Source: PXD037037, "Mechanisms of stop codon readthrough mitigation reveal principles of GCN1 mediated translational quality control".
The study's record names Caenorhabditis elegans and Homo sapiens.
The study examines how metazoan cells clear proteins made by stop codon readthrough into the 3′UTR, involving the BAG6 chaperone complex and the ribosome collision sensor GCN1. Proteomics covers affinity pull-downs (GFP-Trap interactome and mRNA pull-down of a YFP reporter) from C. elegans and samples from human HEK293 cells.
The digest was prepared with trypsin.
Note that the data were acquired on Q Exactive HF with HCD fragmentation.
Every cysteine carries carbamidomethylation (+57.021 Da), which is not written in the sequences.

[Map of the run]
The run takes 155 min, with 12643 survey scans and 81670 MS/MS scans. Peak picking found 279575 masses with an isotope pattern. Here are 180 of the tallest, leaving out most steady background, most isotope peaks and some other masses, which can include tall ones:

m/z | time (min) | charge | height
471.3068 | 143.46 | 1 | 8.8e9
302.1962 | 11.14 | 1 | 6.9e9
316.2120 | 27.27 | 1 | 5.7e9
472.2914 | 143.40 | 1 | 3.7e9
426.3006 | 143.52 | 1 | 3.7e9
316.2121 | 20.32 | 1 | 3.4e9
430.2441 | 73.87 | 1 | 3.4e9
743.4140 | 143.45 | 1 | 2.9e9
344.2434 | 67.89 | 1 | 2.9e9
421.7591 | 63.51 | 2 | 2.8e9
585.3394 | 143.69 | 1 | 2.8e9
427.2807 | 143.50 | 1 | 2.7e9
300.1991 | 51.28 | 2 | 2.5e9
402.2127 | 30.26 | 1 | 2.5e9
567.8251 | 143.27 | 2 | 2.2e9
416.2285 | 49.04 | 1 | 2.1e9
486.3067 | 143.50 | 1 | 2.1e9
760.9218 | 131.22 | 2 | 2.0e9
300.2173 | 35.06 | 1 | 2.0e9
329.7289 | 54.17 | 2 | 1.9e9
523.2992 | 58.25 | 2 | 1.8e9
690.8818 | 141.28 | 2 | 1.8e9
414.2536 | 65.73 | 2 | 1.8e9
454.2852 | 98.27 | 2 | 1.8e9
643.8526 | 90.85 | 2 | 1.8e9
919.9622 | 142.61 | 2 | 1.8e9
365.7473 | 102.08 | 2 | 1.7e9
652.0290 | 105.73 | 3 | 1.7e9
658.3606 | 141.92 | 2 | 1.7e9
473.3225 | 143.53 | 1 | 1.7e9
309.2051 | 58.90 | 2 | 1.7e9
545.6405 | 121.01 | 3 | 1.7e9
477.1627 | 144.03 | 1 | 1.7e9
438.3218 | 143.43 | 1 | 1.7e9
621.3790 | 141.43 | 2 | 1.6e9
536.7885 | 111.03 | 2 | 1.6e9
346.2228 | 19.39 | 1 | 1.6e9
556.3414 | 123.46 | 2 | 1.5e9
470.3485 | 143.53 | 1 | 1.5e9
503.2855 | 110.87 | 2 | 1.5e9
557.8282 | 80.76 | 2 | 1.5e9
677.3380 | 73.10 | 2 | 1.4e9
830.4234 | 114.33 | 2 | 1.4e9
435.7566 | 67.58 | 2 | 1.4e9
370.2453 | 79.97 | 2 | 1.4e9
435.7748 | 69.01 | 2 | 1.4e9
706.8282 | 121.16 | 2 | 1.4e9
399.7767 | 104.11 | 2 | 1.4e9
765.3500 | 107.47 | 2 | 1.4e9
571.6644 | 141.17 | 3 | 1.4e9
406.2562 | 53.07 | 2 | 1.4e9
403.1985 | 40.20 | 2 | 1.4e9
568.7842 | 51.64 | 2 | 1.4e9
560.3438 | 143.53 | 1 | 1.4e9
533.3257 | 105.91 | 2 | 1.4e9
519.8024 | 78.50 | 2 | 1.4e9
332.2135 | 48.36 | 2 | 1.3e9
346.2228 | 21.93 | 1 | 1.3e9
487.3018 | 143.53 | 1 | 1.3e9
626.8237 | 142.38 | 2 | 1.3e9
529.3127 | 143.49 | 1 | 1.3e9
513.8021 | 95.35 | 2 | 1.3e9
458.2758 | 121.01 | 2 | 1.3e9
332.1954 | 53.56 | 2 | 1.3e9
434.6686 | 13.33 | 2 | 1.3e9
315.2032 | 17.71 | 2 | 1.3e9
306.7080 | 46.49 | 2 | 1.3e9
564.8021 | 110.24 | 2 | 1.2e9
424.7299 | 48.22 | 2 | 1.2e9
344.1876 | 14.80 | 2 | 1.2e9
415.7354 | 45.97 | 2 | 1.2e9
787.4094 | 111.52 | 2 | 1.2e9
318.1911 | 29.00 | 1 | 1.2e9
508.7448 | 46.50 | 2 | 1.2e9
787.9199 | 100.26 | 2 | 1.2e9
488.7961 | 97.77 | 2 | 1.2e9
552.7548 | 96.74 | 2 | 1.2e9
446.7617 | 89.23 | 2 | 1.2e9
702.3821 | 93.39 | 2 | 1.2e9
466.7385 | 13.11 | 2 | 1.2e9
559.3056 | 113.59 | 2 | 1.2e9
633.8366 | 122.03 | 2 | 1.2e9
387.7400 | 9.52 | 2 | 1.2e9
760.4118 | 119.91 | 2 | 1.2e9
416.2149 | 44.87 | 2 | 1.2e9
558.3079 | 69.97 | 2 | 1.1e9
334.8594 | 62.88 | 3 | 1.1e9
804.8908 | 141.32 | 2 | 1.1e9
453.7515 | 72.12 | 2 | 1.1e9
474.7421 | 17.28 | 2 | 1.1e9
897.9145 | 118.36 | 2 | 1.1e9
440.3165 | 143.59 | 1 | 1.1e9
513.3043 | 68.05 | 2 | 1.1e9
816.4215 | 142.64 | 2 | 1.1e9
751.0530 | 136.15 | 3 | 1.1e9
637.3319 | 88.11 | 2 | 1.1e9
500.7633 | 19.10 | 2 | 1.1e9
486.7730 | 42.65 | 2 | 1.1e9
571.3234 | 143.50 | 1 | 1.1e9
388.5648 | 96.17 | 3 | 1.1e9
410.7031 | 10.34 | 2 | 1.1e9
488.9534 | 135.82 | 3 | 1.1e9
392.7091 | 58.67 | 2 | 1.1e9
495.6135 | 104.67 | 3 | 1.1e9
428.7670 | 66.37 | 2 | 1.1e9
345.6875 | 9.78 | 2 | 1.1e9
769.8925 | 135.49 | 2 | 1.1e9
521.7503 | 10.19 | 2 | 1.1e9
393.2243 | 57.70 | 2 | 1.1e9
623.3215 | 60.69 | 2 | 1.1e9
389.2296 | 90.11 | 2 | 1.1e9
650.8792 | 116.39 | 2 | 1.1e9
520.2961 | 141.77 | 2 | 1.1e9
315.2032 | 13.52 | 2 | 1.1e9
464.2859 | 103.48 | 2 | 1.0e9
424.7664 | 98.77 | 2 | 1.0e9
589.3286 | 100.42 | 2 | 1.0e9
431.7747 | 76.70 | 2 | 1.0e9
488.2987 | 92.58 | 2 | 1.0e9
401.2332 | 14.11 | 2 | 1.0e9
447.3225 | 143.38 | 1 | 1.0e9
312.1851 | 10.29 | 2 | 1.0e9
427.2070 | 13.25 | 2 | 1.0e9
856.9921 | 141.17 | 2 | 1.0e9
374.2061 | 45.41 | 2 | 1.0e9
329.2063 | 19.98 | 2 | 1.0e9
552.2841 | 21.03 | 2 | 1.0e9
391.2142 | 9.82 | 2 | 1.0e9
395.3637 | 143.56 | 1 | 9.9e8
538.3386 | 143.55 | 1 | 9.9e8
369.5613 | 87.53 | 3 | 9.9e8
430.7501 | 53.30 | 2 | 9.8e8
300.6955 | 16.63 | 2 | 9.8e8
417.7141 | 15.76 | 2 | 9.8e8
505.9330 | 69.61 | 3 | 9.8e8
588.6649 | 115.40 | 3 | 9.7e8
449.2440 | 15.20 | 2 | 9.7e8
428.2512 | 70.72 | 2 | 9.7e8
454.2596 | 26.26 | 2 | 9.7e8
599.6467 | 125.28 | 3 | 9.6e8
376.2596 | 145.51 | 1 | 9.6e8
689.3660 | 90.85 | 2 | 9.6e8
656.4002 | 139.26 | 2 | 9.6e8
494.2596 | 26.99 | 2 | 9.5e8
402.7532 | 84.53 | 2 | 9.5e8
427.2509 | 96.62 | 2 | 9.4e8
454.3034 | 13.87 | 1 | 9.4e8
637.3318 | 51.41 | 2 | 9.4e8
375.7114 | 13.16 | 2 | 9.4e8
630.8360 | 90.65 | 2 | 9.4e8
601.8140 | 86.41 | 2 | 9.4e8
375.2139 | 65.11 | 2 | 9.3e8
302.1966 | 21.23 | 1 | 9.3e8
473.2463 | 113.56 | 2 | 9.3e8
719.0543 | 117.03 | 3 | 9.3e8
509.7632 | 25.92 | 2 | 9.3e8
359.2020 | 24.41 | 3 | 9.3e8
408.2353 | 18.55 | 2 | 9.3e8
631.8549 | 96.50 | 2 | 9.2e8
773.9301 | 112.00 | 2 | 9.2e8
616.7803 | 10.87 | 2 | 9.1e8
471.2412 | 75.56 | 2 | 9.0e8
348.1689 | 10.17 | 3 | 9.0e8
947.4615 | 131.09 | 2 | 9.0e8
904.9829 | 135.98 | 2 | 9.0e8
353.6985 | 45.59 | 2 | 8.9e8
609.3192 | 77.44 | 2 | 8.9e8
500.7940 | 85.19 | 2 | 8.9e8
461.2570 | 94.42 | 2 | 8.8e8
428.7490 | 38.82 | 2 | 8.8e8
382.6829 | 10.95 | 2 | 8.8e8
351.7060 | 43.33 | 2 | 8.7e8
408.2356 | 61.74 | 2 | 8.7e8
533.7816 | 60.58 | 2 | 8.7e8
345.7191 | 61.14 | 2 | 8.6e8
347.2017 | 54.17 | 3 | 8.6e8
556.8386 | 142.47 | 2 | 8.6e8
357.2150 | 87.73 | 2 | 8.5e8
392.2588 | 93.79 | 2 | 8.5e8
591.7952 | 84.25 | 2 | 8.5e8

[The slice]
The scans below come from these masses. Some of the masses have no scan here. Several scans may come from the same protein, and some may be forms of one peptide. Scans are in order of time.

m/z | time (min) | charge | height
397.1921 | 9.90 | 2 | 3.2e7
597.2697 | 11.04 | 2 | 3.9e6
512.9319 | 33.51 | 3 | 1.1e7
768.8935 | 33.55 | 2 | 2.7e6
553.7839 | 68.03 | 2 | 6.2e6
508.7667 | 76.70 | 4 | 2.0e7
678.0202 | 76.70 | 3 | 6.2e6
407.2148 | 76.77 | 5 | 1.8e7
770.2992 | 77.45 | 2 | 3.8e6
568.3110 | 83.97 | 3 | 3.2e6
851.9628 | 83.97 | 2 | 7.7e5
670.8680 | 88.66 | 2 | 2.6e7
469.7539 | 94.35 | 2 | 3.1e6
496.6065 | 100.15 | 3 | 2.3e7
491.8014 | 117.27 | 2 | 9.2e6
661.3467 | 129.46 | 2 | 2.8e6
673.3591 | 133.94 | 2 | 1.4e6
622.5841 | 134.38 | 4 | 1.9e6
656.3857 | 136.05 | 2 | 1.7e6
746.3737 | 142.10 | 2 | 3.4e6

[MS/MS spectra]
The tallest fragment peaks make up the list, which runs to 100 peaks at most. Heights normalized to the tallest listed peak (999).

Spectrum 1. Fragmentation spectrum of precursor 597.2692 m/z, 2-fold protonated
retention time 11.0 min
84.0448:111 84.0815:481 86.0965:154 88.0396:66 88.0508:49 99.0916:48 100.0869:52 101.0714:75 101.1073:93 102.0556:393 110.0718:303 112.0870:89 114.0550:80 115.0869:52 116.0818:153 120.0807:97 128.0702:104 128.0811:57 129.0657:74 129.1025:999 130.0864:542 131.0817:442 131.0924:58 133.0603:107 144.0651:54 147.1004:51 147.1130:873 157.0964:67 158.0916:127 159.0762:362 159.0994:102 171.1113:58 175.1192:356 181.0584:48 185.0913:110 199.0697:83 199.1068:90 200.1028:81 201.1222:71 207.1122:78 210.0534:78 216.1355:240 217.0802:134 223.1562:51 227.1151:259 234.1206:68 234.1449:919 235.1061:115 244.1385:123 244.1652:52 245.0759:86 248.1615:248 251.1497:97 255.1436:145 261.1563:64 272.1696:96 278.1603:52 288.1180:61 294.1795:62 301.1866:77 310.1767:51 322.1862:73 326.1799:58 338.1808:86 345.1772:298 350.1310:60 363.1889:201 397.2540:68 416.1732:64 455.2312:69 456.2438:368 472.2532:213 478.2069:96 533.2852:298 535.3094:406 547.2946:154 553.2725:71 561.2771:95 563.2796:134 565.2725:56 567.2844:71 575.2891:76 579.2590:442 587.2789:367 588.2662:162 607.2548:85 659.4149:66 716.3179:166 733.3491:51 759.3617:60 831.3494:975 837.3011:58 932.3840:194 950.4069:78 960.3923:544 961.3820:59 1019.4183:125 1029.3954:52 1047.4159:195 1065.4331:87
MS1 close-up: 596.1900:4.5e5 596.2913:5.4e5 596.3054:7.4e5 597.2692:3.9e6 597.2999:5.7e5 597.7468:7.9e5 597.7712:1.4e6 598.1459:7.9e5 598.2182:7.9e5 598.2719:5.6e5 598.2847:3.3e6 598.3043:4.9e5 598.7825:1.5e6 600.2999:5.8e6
Fragment assignments: none made
Ranking: not identified

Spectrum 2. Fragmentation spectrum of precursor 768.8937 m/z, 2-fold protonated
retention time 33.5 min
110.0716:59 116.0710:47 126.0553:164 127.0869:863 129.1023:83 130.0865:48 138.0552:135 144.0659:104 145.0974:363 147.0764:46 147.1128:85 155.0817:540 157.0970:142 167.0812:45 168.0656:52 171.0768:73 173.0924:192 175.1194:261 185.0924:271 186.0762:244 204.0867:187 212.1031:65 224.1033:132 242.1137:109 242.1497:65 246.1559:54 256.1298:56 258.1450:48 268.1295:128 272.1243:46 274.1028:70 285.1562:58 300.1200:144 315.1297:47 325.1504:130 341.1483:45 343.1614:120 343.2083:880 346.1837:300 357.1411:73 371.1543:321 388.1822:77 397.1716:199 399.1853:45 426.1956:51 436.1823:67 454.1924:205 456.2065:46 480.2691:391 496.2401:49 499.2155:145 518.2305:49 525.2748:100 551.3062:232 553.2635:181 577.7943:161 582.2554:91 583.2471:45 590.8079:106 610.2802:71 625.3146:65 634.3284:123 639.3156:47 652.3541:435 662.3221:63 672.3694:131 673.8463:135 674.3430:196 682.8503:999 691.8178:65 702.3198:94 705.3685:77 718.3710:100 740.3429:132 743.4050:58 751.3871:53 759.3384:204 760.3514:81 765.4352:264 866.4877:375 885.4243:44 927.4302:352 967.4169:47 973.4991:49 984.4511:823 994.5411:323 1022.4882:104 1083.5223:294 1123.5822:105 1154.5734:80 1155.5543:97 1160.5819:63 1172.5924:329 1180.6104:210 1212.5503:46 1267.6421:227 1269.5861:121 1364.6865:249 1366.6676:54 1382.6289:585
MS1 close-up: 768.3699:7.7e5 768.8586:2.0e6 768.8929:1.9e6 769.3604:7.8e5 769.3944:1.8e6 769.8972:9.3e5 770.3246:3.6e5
Fragment assignments: 175.1194 = y1 +R, 246.1559 = y2 +A, 343.2083 = y3 +P, 480.2691 = y4 +H, 551.3062 = y5 +A, 652.3541 = y6 +T, 765.4352 = y7 +L, 866.4877 = y8 +T, 994.5411 = y9 +Q, 1123.5822 = y10 +E, 1180.6104 = y11 +G, 590.8079 = y11^2+, 1267.6421 = y12 +S, 634.3284 = y12^2+, 1364.6865 = y13 +P, 682.8503 = y13^2+, 718.3710 = y14^2+ +A, 173.0924 = b2 +TA, 885.4243 = b9, 625.3146 = y12-H2O^2+, 673.8463 = y13-H2O^2+, 674.3430 = y13-NH3^2+, 155.0817 = b2-H2O, 145.0974 = a2, 242.1497 = a3, 157.0970 = internal PS-CO, 167.0812 = internal PS-H2O, 185.0924 = internal PS, 224.1033 = internal PSG-H2O, 242.1137 = internal PSG, 256.1298 = internal APS, 274.1028 = internal SGE, 315.1297 = internal GEQ, 371.1543 = internal PSGE, 499.2155 = internal PSGEQ, 110.0716 = imm H
Ranking:
1. TAPSGEQTLTAHPAR 99%
Source protein: Putative H/ACA ribonucleoprotein complex subunit 3 (nola-3, Q9XVR8)

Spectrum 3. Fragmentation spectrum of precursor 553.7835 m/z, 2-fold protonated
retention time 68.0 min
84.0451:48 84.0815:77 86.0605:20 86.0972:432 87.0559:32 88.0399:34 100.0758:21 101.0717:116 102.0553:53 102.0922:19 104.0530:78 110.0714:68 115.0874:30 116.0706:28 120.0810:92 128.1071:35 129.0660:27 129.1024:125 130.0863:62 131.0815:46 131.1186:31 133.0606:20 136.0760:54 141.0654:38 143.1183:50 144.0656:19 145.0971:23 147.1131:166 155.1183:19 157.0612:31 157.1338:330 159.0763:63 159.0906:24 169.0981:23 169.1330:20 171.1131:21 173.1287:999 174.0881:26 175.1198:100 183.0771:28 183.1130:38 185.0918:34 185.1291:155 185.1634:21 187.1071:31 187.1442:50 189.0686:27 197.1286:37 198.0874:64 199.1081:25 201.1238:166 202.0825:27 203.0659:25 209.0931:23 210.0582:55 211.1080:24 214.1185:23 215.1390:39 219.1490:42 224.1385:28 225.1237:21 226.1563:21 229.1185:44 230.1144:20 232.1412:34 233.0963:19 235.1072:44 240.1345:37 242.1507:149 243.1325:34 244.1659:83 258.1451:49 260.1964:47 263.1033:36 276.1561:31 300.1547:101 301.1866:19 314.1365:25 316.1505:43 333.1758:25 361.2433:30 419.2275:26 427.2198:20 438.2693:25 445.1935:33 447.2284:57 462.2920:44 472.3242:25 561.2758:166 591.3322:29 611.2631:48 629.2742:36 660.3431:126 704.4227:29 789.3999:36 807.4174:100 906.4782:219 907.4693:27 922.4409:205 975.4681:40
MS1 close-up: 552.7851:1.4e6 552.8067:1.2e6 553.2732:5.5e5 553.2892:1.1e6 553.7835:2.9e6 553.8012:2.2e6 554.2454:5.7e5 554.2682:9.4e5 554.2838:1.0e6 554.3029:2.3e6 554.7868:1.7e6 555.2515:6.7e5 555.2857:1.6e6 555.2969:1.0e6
Fragment assignments: 175.1198 = y1 +R, 232.1412 = y2 +G, 561.2758 = y5 +NSQ, 807.4174 = y7 +FV, 922.4409 = y8 +D, 185.1291 = b2 +AL, 300.1547 = b3 +D, 447.2284 = b4 +F, 660.3431 = b6 +VN, 789.3999 = y7-H2O, 157.1338 = a2, 419.2275 = a4, 84.0451 = imm Q-NH3, 86.0972 = imm L/I, 87.0559 = imm N, 88.0399 = imm D, 101.0717 = imm Q, 120.0810 = imm F
Ranking:
1. ALDFVNSQGR 99%
Source protein: Peptidase M1 leukotriene A4 hydrolase/aminopeptidase C-terminal domain-containing protein (ltah-1.2, O44183)

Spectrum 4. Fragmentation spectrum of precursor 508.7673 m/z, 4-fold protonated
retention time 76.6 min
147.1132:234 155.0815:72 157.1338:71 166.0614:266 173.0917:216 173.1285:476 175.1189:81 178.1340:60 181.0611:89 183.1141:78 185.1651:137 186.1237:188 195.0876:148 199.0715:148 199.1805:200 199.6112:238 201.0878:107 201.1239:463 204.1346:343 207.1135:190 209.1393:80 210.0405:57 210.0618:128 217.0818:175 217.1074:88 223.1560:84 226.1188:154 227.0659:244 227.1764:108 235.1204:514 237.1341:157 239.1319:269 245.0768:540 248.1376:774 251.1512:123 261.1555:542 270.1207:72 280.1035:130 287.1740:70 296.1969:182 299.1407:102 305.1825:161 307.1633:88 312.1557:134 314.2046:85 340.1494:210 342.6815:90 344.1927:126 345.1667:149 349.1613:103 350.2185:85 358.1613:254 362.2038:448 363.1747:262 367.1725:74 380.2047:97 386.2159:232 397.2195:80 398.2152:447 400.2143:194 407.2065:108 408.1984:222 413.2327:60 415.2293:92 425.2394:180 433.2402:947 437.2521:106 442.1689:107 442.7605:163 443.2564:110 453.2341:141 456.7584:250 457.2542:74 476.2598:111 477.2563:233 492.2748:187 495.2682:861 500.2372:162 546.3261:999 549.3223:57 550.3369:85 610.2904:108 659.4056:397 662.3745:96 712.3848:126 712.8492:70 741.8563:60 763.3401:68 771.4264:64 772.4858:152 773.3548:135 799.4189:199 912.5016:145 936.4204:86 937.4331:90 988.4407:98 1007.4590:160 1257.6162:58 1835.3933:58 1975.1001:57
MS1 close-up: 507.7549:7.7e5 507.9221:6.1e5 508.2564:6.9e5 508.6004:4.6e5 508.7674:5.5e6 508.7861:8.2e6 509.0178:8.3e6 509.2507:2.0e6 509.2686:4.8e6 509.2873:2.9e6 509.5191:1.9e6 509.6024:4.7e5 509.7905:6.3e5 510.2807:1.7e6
Fragment assignments: 147.1132 = y1 +K, 204.1346 = y2 +G, 261.1555 = y3 +G, 398.2152 = y4 +H, 199.6112 = y4^2+, 495.2682 = y5 +P, 248.1376 = y5^2+, 610.2904 = y6 +D, 773.3548 = y7 +Y, 936.4204 = y8 +Y, 1007.4590 = y9 +A, 1257.6162 = y11 +HI, 741.8563 = y13^2+ +PQ, 201.1239 = b2 +LS, 314.2046 = b3 +L, 550.3369 = b5 +VH, 912.5016 = b8 +PQH, 456.7584 = b8^2+, 186.1237 = y2-H2O, 380.2047 = y4-H2O, 183.1141 = b2-H2O, 296.1969 = b3-H2O, 173.1285 = a2, 349.1613 = internal PHGG, 350.2185 = internal LVH, 437.2521 = internal SLVH, 476.2598 = internal PQHI, 500.2372 = internal HPQH
Ranking:
1. LSLVHPQHIAYYDPHGGK 99%
Source protein: Glutamine synthetase (gln-3, Q9U307)

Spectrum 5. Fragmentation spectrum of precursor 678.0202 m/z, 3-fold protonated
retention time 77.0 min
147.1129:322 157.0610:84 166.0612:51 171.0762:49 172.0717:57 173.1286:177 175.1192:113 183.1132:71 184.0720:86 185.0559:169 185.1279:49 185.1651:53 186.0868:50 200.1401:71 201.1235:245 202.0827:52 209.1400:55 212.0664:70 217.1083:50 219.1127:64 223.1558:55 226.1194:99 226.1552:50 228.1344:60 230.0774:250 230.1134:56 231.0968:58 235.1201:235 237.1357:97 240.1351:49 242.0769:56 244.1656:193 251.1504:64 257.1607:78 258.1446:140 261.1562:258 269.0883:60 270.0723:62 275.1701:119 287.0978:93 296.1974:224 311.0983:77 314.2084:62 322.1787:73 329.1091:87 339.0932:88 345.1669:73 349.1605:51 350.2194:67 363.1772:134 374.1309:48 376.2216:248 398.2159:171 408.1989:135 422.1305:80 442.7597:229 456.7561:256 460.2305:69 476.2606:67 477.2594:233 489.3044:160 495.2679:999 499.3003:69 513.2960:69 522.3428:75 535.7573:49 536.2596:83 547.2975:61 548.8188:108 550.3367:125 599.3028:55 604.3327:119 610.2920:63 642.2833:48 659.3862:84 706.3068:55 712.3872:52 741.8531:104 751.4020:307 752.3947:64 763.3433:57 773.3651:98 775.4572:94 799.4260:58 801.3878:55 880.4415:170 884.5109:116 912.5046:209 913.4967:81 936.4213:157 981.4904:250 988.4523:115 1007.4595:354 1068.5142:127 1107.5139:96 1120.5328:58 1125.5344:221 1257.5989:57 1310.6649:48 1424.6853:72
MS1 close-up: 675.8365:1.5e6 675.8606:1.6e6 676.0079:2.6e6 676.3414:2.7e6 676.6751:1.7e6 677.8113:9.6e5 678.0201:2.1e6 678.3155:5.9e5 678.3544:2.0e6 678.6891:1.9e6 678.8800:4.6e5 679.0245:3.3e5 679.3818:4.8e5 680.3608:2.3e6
The same neutral mass as scan 4, in a different charge state and at about the same time. Recurring here: scan 4's y4, y5, y6, y7, y8, y9, y11 and y13^2+.
Fragment assignments: 147.1129 = y1 +K, 261.1562 = y3 +GG, 398.2159 = y4 +H, 495.2679 = y5 +P, 610.2920 = y6 +D, 773.3651 = y7 +Y, 936.4213 = y8 +Y, 1007.4595 = y9 +A, 1120.5328 = y10 +I, 1257.5989 = y11 +H, 741.8531 = y13^2+ +PQ, 201.1235 = b2 +LS, 314.2084 = b3 +L, 550.3367 = b5 +VH, 775.4572 = b7 +PQ, 912.5046 = b8 +H, 456.7561 = b8^2+, 513.2960 = b9^2+ +I, 548.8188 = b10^2+ +A, 801.3878 = y14-H2O^2+, 183.1132 = b2-H2O, 296.1974 = b3-H2O, 173.1286 = a2, 522.3428 = a5, 884.5109 = a8, 349.1605 = internal PHGG, 350.2194 = internal LVH, 363.1772 = internal HPQ, 476.2606 = internal PQHI, 547.2975 = internal PQHIA
Ranking:
1. LSLVHPQHIAYYDPHGGK 99%
Source protein: Glutamine synthetase (gln-3, Q9U307)

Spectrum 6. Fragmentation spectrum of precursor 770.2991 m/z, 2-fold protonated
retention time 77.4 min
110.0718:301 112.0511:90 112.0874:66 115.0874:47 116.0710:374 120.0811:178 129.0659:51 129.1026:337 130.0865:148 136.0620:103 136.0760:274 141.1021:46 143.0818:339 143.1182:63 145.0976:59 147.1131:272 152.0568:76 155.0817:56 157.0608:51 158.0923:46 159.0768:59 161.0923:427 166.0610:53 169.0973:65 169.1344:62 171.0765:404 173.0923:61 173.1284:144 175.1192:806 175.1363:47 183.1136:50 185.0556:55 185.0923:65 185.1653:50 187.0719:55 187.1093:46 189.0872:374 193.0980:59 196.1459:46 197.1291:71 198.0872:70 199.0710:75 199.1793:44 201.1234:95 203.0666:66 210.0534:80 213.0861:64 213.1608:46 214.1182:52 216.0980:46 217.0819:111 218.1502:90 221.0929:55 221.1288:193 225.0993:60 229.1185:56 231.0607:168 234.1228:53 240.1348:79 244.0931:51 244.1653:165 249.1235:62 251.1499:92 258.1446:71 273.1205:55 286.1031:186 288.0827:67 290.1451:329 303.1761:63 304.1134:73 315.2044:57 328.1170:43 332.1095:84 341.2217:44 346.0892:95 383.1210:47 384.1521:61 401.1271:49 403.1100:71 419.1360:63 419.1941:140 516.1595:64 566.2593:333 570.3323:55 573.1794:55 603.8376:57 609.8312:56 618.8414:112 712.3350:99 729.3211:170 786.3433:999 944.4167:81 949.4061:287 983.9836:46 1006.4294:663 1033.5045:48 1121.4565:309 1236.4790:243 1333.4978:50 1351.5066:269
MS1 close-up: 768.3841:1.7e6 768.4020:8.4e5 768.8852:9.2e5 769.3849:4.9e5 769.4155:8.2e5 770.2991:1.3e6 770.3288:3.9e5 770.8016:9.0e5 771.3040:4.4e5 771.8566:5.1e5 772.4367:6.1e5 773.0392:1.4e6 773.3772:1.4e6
Fragment assignments: 175.1192 = y1 +R, 290.1451 = y2 +D, 419.1941 = y3 +E, 566.2593 = y4 +F, 729.3211 = y5 +Y, 786.3433 = y6 +G, 949.4061 = y7 +Y, 1006.4294 = y8 +G, 1121.4565 = y9 +D, 1236.4790 = y10 +D, 1351.5066 = y11 +D, 189.0872 = b2 +ST, 304.1134 = b3 +D, 419.1360 = b4 +D, 158.0923 = y1-NH3, 273.1205 = y2-NH3, 1333.4978 = y11-H2O, 171.0765 = b2-H2O, 286.1031 = b3-H2O, 401.1271 = b4-H2O, 516.1595 = b5-H2O, 573.1794 = b6-H2O, 161.0923 = a2, 193.0980 = internal GY-CO, 199.0710 = internal TD-H2O, 203.0666 = internal DD-CO, 217.0819 = internal TD, 221.0929 = internal GY, 231.0607 = internal DD, 288.0827 = internal DDG, 332.1095 = internal TDD, 346.0892 = internal DDD, 403.1100 = internal DDDG, 112.0874 = imm R-NH3, 120.0811 = imm F, 136.0760 = imm Y
Ranking:
1. STDDDGYGYFEDR 99%
Source protein: Glutamine synthetase (gln-3, Q9U307)

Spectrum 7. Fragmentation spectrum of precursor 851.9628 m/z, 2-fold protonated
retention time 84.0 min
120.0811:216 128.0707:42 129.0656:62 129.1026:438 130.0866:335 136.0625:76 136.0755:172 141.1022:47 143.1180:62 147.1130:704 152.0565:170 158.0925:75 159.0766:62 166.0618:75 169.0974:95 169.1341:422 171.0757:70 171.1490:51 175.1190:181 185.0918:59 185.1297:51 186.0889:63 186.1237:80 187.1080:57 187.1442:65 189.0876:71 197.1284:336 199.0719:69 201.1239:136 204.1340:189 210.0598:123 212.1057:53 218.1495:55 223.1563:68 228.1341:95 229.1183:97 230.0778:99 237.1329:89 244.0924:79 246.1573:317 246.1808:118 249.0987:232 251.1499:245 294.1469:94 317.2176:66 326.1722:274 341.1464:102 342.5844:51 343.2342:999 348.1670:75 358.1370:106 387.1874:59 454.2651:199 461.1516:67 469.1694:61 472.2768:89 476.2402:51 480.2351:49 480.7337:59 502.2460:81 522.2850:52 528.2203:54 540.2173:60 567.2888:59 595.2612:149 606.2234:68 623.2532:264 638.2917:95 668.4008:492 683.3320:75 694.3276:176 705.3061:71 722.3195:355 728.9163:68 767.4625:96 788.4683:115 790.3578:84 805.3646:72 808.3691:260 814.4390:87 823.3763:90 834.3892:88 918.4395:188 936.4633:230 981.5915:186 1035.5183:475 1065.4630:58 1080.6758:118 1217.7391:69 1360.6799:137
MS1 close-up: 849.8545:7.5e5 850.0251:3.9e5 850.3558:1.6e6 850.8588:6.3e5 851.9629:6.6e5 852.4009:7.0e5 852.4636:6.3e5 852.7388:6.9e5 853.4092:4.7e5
Fragment assignments: 147.1130 = y1 +K, 246.1808 = y2 +V, 343.2342 = y3 +P, 472.2768 = y4 +E, 668.4008 = y6 +PV, 767.4625 = y7 +V, 981.5915 = y9 +TI, 1080.6758 = y10 +V, 1217.7391 = y11 +H, 230.0778 = b3 +GGD, 358.1370 = b4 +Q, 623.2532 = b6 +QH, 722.3195 = b7 +V, 823.3763 = b8 +T, 936.4633 = b9 +I, 1035.5183 = b10 +V, 1360.6799 = b13 +PVE, 129.1026 = y1-H2O, 130.0866 = y1-NH3, 454.2651 = y4-H2O, 728.9163 = y13-NH3^2+, 814.4390 = y15-H2O^2+, 469.1694 = b5-NH3, 606.2234 = b6-NH3, 705.3061 = b7-NH3, 805.3646 = b8-H2O, 918.4395 = b9-H2O, 595.2612 = a6, 694.3276 = a7, 169.1341 = internal VP-CO, 197.1284 = internal VP, 201.1239 = internal VT, 229.1183 = internal VE, 237.1329 = internal HV, 244.0924 = internal DQ, 326.1722 = internal PVE
Ranking:
1. GGDQQHVTIVPVEPVK 99%
Source protein: Ceramide kinase 1 (cerk-1, Q9TZI1)

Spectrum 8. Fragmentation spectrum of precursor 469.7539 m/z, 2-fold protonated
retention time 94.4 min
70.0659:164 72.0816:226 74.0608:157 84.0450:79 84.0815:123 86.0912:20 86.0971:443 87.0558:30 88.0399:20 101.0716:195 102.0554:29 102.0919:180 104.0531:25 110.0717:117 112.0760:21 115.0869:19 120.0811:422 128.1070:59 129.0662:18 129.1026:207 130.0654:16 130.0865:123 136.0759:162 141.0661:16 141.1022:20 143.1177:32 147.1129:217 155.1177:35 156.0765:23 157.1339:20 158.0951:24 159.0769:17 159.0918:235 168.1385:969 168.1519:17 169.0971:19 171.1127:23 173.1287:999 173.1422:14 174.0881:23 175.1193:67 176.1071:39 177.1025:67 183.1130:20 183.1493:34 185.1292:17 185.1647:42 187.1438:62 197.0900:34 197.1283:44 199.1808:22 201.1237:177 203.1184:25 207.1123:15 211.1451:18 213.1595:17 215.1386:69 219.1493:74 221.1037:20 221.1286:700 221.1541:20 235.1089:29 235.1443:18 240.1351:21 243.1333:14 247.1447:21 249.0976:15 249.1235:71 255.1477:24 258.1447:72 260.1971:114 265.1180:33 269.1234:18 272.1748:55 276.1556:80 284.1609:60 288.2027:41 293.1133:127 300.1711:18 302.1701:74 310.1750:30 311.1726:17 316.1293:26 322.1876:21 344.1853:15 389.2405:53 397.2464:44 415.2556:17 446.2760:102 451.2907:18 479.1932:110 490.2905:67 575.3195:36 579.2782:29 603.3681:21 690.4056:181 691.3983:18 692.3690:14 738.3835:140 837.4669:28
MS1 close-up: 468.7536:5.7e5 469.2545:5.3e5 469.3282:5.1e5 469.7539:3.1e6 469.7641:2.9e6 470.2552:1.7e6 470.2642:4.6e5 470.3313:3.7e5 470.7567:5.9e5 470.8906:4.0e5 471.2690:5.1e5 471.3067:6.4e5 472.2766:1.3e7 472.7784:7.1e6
Fragment assignments: 147.1129 = y1 +K, 260.1971 = y2 +L, 446.2760 = y3 +W, 575.3195 = y4 +E, 738.3835 = y5 +Y, 201.1237 = b2 +TV, 129.1026 = y1-H2O, 130.0865 = y1-NH3, 183.1130 = b2-H2O, 74.0608 = a1, 173.1287 = a2, 479.1932 = internal YEW, 72.0816 = imm V, 84.0450 = imm E-H2O, 84.0815 = imm K-NH3, 86.0971 = imm L/I, 102.0554 = imm E, 136.0759 = imm Y, 159.0918 = imm W
Ranking:
1. TVYEWLK 99%
Source protein: Serine aminopeptidase S33 domain-containing protein (abhd-12, Q965S2)
Probable co-eluting peptide: TFSLTLEK, charge 2, m/z 469.76; its peaks: 249.1235 = b2, 276.1556 = y2, 389.2405 = y3, 490.2905 = y4, 603.3681 = y5, 690.4056 = y6, 837.4669 = y7

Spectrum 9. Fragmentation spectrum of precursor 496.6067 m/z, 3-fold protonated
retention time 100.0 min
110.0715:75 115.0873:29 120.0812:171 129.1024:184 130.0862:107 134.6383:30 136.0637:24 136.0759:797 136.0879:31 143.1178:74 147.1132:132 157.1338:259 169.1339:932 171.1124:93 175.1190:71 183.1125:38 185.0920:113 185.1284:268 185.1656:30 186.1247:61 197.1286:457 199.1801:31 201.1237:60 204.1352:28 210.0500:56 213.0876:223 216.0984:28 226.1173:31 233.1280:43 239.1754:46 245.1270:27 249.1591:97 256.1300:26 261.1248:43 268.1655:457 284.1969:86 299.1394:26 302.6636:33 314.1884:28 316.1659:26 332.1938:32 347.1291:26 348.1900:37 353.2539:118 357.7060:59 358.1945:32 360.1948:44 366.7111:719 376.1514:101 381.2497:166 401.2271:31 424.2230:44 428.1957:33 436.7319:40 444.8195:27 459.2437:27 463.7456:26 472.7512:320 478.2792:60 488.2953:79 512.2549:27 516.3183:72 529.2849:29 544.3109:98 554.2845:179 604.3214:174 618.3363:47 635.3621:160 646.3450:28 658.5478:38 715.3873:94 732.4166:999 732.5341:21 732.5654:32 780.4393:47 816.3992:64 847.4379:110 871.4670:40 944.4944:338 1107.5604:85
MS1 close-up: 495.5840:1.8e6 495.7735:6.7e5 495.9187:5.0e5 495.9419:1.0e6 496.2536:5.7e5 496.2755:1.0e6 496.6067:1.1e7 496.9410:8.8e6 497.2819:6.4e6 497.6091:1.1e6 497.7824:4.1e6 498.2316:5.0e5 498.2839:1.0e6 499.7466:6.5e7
Fragment assignments: 147.1132 = y1 +K, 204.1352 = y2 +G, 332.1938 = y3 +Q, 488.2953 = y4 +R, 635.3621 = y5 +F, 732.4166 = y6 +P, 366.7111 = y6^2+, 847.4379 = y7 +D, 424.2230 = y7^2+, 944.4944 = y8 +P, 472.7512 = y8^2+, 1107.5604 = y9 +Y, 554.2845 = y9^2+, 646.3450 = y11^2+ +AI, 197.1286 = b2 +PV, 268.1655 = b3 +A, 381.2497 = b4 +I, 544.3109 = b5 +Y, 129.1024 = y1-H2O, 130.0862 = y1-NH3, 186.1247 = y2-H2O, 618.3363 = y5-NH3, 715.3873 = y6-NH3, 358.1945 = y6-NH3^2+, 463.7456 = y8-H2O^2+, 169.1339 = a2, 353.2539 = a4, 516.3183 = a5, 143.1178 = internal VA-CO, 157.1338 = internal AI-CO, 171.1124 = internal VA, 185.0920 = internal PD-CO, 185.1284 = internal AI, 213.0876 = internal PD, 233.1280 = internal YP-CO, 245.1270 = internal PF, 261.1248 = internal YP, 284.1969 = internal VAI, 348.1900 = internal AIY, 376.1514 = internal YPD, 401.2271 = internal PFR, 529.2849 = internal PFRQ, 120.0812 = imm F, 136.0759 = imm Y
Ranking:
1. PVAIYPDPFRQGK 99%
Source protein: Glutamine synthetase (gln-3, Q9U307)

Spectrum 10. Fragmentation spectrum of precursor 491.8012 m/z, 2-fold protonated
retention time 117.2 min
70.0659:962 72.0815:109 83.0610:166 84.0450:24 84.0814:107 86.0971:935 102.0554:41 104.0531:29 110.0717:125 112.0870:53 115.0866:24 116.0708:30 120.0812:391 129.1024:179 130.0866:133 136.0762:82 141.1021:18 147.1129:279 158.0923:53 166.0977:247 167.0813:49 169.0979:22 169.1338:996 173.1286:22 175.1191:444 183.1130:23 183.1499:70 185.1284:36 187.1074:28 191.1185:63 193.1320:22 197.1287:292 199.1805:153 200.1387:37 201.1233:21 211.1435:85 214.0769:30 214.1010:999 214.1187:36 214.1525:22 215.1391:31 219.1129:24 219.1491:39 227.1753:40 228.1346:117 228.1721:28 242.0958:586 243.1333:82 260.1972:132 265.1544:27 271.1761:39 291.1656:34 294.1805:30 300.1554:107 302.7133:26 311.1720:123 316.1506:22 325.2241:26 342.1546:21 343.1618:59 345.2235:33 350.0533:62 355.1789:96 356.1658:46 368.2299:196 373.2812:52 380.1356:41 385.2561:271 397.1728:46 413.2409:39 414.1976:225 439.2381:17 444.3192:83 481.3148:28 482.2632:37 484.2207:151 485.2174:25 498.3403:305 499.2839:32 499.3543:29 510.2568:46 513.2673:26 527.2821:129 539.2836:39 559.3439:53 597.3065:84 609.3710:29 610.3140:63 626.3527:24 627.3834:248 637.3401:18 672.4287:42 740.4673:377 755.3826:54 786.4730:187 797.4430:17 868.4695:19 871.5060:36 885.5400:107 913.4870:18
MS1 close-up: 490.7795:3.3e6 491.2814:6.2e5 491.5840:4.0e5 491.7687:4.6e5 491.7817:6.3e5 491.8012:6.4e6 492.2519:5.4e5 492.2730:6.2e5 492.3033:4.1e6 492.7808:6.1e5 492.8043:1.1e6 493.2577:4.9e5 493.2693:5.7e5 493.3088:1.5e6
Fragment assignments: 147.1129 = y1 +K, 260.1972 = y2 +I, 373.2812 = y3 +L, 444.3192 = y4 +A, 559.3439 = y5 +D, 672.4287 = y6 +L, 786.4730 = y7 +N, 885.5400 = y8 +V, 197.1287 = b2 +PV, 311.1720 = b3 +N, 539.2836 = b5 +LD, 610.3140 = b6 +A, 129.1024 = y1-H2O, 130.0866 = y1-NH3, 214.1525 = y4-NH3^2+, 169.1338 = a2, 300.1554 = internal LDA, 343.1618 = internal NLD, 413.2409 = internal LDAL, 414.1976 = internal NLDA, 70.0659 = imm P, 72.0815 = imm V, 84.0814 = imm K-NH3, 86.0971 = imm L/I
Ranking:
1. PVNLDALIK 99%
Source protein: Protein-tyrosine sulfotransferase A (tpst-1, O77081)

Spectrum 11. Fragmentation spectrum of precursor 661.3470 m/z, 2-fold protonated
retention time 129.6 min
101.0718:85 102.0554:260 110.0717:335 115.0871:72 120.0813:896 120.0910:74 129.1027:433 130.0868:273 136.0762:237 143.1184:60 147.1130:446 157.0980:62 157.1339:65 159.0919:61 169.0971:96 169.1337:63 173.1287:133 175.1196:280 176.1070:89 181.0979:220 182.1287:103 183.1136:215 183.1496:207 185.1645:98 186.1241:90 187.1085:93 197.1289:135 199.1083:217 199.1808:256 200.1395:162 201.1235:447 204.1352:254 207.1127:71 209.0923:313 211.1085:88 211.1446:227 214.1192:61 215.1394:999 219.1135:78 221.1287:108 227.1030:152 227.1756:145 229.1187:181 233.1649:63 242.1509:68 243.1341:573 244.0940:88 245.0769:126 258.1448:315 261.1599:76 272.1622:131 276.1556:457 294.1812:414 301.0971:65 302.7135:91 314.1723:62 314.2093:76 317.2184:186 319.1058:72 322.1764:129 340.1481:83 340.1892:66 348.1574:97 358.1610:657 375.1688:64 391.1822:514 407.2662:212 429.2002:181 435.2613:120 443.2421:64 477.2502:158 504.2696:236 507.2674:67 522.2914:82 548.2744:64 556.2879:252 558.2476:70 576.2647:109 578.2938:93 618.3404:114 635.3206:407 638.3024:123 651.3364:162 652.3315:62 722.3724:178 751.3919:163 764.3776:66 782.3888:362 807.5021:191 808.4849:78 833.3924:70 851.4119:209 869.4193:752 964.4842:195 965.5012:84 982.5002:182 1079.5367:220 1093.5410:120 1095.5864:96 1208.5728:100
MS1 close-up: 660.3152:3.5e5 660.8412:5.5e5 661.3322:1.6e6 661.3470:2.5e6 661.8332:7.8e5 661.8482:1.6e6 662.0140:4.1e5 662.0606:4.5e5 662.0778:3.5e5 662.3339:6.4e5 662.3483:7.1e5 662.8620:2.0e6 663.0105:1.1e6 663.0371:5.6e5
Fragment assignments: 147.1130 = y1 +K, 204.1352 = y2 +G, 317.2184 = y3 +L, 477.2502 = y4 +C, 578.2938 = y5 +T, 635.3206 = y6 +G, 782.3888 = y7 +F, 869.4193 = y8 +S, 982.5002 = y9 +L, 1095.5864 = y10 +L, 227.1030 = b2 +EP, 340.1892 = b3 +L, 129.1027 = y1-H2O, 130.0868 = y1-NH3, 186.1241 = y2-H2O, 187.1085 = y2-NH3, 764.3776 = y7-H2O, 851.4119 = y8-H2O, 964.4842 = y9-H2O, 209.0923 = b2-H2O, 322.1764 = b3-H2O, 435.2613 = b4-H2O, 522.2914 = b5-H2O, 102.0554 = a1, 199.1083 = a2, 301.0971 = internal GTC-H2O, 314.2093 = internal LLS, 319.1058 = internal GTC, 375.1688 = internal TCL, 120.0813 = imm F
Ranking:
1. EPLLSFGTCLGK 99%
Source protein: 60S ribosome subunit biogenesis protein NIP7 homolog (C43E11.9, P91154)

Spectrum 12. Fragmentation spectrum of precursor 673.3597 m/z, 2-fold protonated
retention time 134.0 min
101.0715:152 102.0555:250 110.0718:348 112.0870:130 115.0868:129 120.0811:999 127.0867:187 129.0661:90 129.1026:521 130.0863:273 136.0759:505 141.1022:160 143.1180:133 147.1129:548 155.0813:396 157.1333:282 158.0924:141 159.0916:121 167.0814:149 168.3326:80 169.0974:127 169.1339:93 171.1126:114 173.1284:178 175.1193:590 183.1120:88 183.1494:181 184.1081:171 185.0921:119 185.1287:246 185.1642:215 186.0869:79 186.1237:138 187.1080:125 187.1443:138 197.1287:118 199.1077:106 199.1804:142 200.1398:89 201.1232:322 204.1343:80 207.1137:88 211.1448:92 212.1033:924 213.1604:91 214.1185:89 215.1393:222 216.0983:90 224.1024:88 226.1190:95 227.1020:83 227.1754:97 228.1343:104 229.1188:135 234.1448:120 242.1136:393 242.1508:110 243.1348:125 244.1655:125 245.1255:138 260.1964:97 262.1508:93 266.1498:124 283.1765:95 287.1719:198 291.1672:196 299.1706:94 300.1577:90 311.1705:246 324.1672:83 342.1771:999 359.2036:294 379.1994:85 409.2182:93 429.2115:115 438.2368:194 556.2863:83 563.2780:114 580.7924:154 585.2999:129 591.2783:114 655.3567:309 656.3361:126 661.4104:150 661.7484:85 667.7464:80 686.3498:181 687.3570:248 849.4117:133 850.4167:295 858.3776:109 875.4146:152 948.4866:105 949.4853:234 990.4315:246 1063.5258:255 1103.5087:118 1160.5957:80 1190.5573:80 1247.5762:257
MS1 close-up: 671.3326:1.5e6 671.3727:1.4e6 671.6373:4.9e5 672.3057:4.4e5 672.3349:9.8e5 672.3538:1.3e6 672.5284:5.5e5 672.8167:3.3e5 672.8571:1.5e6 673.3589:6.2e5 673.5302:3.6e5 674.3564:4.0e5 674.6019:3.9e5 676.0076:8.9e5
Fragment assignments: 147.1129 = y1 +K, 234.1448 = y2 +S, 291.1672 = y3 +G, 438.2368 = y4 +F, 585.2999 = y5 +F, 686.3498 = y6 +T, 849.4117 = y7 +Y, 948.4866 = y8 +V, 185.1287 = b2 +IA, 129.1026 = y1-H2O, 130.0863 = y1-NH3, 379.1994 = b4-NH3, 157.1333 = a2, 311.1705 = internal PNV, 120.0811 = imm F, 136.0759 = imm Y, 687.3570 = y6 isotope, 850.4167 = y7 isotope, 949.4853 = y8 isotope
Ranking:
1. IAPNVYTFFGSK isolated at M+2 98%
Source protein: Peptidase M1 leukotriene A4 hydrolase/aminopeptidase C-terminal domain-containing protein (ltah-1.2, O44183)

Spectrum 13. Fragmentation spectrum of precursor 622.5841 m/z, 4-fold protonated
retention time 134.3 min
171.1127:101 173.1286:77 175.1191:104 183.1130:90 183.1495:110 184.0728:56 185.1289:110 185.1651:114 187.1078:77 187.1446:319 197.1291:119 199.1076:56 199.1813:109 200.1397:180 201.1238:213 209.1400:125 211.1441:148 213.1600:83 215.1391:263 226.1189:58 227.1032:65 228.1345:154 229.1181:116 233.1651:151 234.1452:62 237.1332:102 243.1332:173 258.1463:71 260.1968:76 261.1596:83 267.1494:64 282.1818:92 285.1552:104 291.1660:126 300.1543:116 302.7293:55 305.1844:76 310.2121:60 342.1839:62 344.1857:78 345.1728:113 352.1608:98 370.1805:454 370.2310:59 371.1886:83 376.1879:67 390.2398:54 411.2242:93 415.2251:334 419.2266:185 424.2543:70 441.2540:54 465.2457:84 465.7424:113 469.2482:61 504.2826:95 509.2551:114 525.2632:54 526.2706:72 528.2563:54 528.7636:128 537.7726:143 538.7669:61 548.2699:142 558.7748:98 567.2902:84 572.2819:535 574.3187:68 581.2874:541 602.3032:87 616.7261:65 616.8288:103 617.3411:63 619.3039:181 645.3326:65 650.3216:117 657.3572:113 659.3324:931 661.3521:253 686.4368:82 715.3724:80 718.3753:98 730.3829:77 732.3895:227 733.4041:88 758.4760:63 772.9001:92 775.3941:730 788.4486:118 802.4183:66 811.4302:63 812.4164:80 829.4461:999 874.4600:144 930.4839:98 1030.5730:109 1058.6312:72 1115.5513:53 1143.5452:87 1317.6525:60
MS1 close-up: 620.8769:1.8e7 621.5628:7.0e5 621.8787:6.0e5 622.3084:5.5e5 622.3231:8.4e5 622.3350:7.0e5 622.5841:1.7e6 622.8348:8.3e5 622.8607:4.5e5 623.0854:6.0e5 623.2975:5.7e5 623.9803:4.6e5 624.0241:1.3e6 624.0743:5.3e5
Fragment assignments: 305.1844 = y3 +SAK, 419.2266 = y4 +N, 548.2699 = y5 +E, 661.3521 = y6 +L, 732.3895 = y7 +A, 829.4461 = y8 +P, 415.2251 = y8^2+, 237.1332 = b2 +HV, 352.1608 = b3 +D, 465.2457 = b4 +L, 602.3032 = b5 +H, 345.1728 = b6^2+ +S, 802.4183 = b7 +L, 930.4839 = b8 +Q, 465.7424 = b8^2+, 509.2551 = b9^2+ +S, 537.7726 = b10^2+ +G, 581.2874 = b11^2+ +S, 1317.6525 = b13 +VG, 659.3324 = b13^2+, 772.9001 = b15^2+ +IN, 200.1397 = y2-H2O, 201.1238 = y2-NH3, 715.3724 = y7-NH3, 811.4302 = y8-H2O, 812.4164 = y8-NH3, 528.7636 = b10-H2O^2+, 1143.5452 = b11-H2O, 572.2819 = b11-H2O^2+, 650.3216 = b13-H2O^2+, 209.1400 = a2, 171.1127 = internal GI, 183.1495 = internal LP-CO, 185.1289 = internal AL, 187.1078 = internal SV, 211.1441 = internal LP, 215.1391 = internal LE-CO, 228.1345 = internal IN, 229.1181 = internal DL, 243.1332 = internal LE, 282.1818 = internal LPA, 285.1552 = internal GIN, 411.2242 = internal PALE
Ranking:
1. HVDLHSLQSGSVGINLPALENSAK isolated at M+1 99%
Source protein: Transmembrane protein 115 (CELE_F11A10.6, Q9U3K1)

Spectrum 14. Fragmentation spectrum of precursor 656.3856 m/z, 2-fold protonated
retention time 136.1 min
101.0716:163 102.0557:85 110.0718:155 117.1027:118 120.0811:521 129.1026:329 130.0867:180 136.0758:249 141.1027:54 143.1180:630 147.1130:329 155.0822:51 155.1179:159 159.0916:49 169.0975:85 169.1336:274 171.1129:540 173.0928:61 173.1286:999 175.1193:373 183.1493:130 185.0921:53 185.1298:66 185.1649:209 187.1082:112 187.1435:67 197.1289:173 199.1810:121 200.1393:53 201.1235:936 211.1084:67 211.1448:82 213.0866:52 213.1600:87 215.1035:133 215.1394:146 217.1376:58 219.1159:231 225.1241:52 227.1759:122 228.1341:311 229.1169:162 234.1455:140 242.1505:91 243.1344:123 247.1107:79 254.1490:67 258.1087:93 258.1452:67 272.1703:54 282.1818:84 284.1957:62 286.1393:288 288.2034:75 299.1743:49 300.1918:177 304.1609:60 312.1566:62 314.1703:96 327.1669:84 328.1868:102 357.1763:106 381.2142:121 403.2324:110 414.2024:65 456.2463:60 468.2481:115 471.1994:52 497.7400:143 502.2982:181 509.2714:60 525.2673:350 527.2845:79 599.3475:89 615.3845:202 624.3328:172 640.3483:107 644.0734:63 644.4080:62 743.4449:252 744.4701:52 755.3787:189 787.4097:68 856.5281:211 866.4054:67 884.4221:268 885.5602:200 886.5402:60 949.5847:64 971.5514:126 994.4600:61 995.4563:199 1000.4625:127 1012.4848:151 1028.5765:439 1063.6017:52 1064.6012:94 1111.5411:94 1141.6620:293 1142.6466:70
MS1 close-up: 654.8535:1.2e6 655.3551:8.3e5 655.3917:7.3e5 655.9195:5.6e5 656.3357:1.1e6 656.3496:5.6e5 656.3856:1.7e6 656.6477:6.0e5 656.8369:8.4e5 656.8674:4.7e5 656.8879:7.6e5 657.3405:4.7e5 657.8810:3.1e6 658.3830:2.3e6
Fragment assignments: 175.1193 = y1 +R, 304.1609 = y2 +E, 403.2324 = y3 +V, 502.2982 = y4 +V, 615.3845 = y5 +I, 743.4449 = y6 +Q, 856.5281 = y7 +L, 971.5514 = y8 +D, 1028.5765 = y9 +G, 1141.6620 = y10 +L, 171.1129 = b2 +AV, 284.1957 = b3 +L, 456.2463 = b5 +GD, 143.1180 = a2, 286.1393 = internal LGD, 328.1868 = internal VVE, 357.1763 = internal DLQ, 414.2024 = internal GDLQ, 101.0716 = imm Q, 102.0557 = imm E
Ranking:
1. AVLGDLQIVVER 99%
Source protein: Transmembrane protein 115 (CELE_F11A10.6, Q9U3K1)

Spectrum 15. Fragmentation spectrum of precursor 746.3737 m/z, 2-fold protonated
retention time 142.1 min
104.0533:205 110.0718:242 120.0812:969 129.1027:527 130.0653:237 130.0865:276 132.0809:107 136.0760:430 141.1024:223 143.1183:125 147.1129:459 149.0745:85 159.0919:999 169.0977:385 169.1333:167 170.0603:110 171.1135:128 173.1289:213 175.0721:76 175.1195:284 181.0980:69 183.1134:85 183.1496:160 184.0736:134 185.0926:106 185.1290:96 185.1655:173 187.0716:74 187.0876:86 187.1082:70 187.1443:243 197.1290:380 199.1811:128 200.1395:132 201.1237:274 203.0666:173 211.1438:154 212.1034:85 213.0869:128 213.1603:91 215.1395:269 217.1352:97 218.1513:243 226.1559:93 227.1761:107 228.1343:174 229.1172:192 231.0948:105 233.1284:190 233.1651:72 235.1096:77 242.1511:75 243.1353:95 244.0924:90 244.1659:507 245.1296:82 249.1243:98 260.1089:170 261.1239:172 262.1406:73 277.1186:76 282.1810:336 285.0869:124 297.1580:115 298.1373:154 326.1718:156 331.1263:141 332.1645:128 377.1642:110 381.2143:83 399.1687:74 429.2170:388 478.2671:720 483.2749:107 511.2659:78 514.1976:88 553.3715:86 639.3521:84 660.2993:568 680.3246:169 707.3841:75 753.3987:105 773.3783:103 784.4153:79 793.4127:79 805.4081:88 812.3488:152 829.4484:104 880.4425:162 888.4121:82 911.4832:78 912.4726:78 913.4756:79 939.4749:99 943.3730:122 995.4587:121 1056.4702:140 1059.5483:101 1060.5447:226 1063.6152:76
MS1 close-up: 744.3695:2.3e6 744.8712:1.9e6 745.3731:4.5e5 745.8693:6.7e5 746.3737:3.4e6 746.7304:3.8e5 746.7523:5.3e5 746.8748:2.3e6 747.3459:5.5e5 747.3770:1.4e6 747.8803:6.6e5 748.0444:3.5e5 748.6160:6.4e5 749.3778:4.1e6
Fragment assignments: 147.1129 = y1 +K, 262.1406 = y2 +D, 377.1642 = y3 +D, 660.2993 = y5 +PW, 773.3783 = y6 +I, 888.4121 = y7 +D, 215.1395 = b2 +IT, 129.1027 = y1-H2O, 130.0865 = y1-NH3, 197.1290 = b2-H2O, 326.1718 = b3-H2O, 911.4832 = b8-H2O, 187.1443 = a2, 399.1687 = internal PWD, 514.1976 = internal PWDD, 120.0812 = imm F, 159.0919 = imm W
Ranking:
1. ITEFLDIPWDDK 99%
Source protein: Protein-tyrosine sulfotransferase A (tpst-1, O77081)

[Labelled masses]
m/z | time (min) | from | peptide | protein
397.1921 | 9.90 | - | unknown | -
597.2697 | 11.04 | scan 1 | unknown | -
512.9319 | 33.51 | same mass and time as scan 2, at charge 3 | TAPSGEQTLTAHPAR | nola-3
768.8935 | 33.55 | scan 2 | TAPSGEQTLTAHPAR | nola-3
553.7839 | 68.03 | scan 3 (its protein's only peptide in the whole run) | ALDFVNSQGR | ltah-1.2 (rests on one peptide)
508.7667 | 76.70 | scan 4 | LSLVHPQHIAYYDPHGGK | gln-3
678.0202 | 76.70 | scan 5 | LSLVHPQHIAYYDPHGGK | gln-3
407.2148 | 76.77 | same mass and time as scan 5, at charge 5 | LSLVHPQHIAYYDPHGGK | gln-3
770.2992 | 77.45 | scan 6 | STDDDGYGYFEDR | gln-3
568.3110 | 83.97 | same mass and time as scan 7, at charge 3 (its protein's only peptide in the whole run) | GGDQQHVTIVPVEPVK | cerk-1 (rests on one peptide)
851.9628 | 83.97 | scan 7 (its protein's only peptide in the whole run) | GGDQQHVTIVPVEPVK | cerk-1 (rests on one peptide)
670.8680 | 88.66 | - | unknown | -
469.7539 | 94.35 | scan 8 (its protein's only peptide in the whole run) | TVYEWLK | abhd-12 (rests on one peptide)
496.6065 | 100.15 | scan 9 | PVAIYPDPFRQGK | gln-3
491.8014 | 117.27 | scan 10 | PVNLDALIK | tpst-1
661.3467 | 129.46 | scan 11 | EPLLSFGTCLGK | C43E11.9
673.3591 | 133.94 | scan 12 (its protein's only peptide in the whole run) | IAPNVYTFFGSK isolated at M+2 | ltah-1.2 (rests on one peptide)
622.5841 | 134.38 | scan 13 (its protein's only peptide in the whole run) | HVDLHSLQSGSVGINLPALENSAK isolated at M+1 | Transmembrane protein 115 (Q9U3K1) (rests on one peptide)
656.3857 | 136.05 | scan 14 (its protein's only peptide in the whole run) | AVLGDLQIVVER | Transmembrane protein 115 (Q9U3K1) (rests on one peptide)
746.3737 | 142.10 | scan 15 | ITEFLDIPWDDK | tpst-1

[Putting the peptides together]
- Scans 3 and 12: 2 peptides of Peptidase M1 leukotriene A4 hydrolase/aminopeptidase C-terminal domain-containing protein (ltah-1.2, O44183). These scans cover residues 80-91 and 561-570 of its 625 residues.
- Scans 4, 5, 6 and 9: 3 peptides of Glutamine synthetase (gln-3, Q9U307). These scans cover residues 86-98, 282-299 and 333-345 of its 388 residues.
- Scans 10 and 15: 2 peptides of Protein-tyrosine sulfotransferase A (tpst-1, O77081). These scans cover residues 253-264 and 291-299 of its 380 residues.
- Scans 13 and 14: 2 peptides of Transmembrane protein 115 (CELE_F11A10.6, Q9U3K1). These scans cover residues 5-16 and 267-290 of its 356 residues.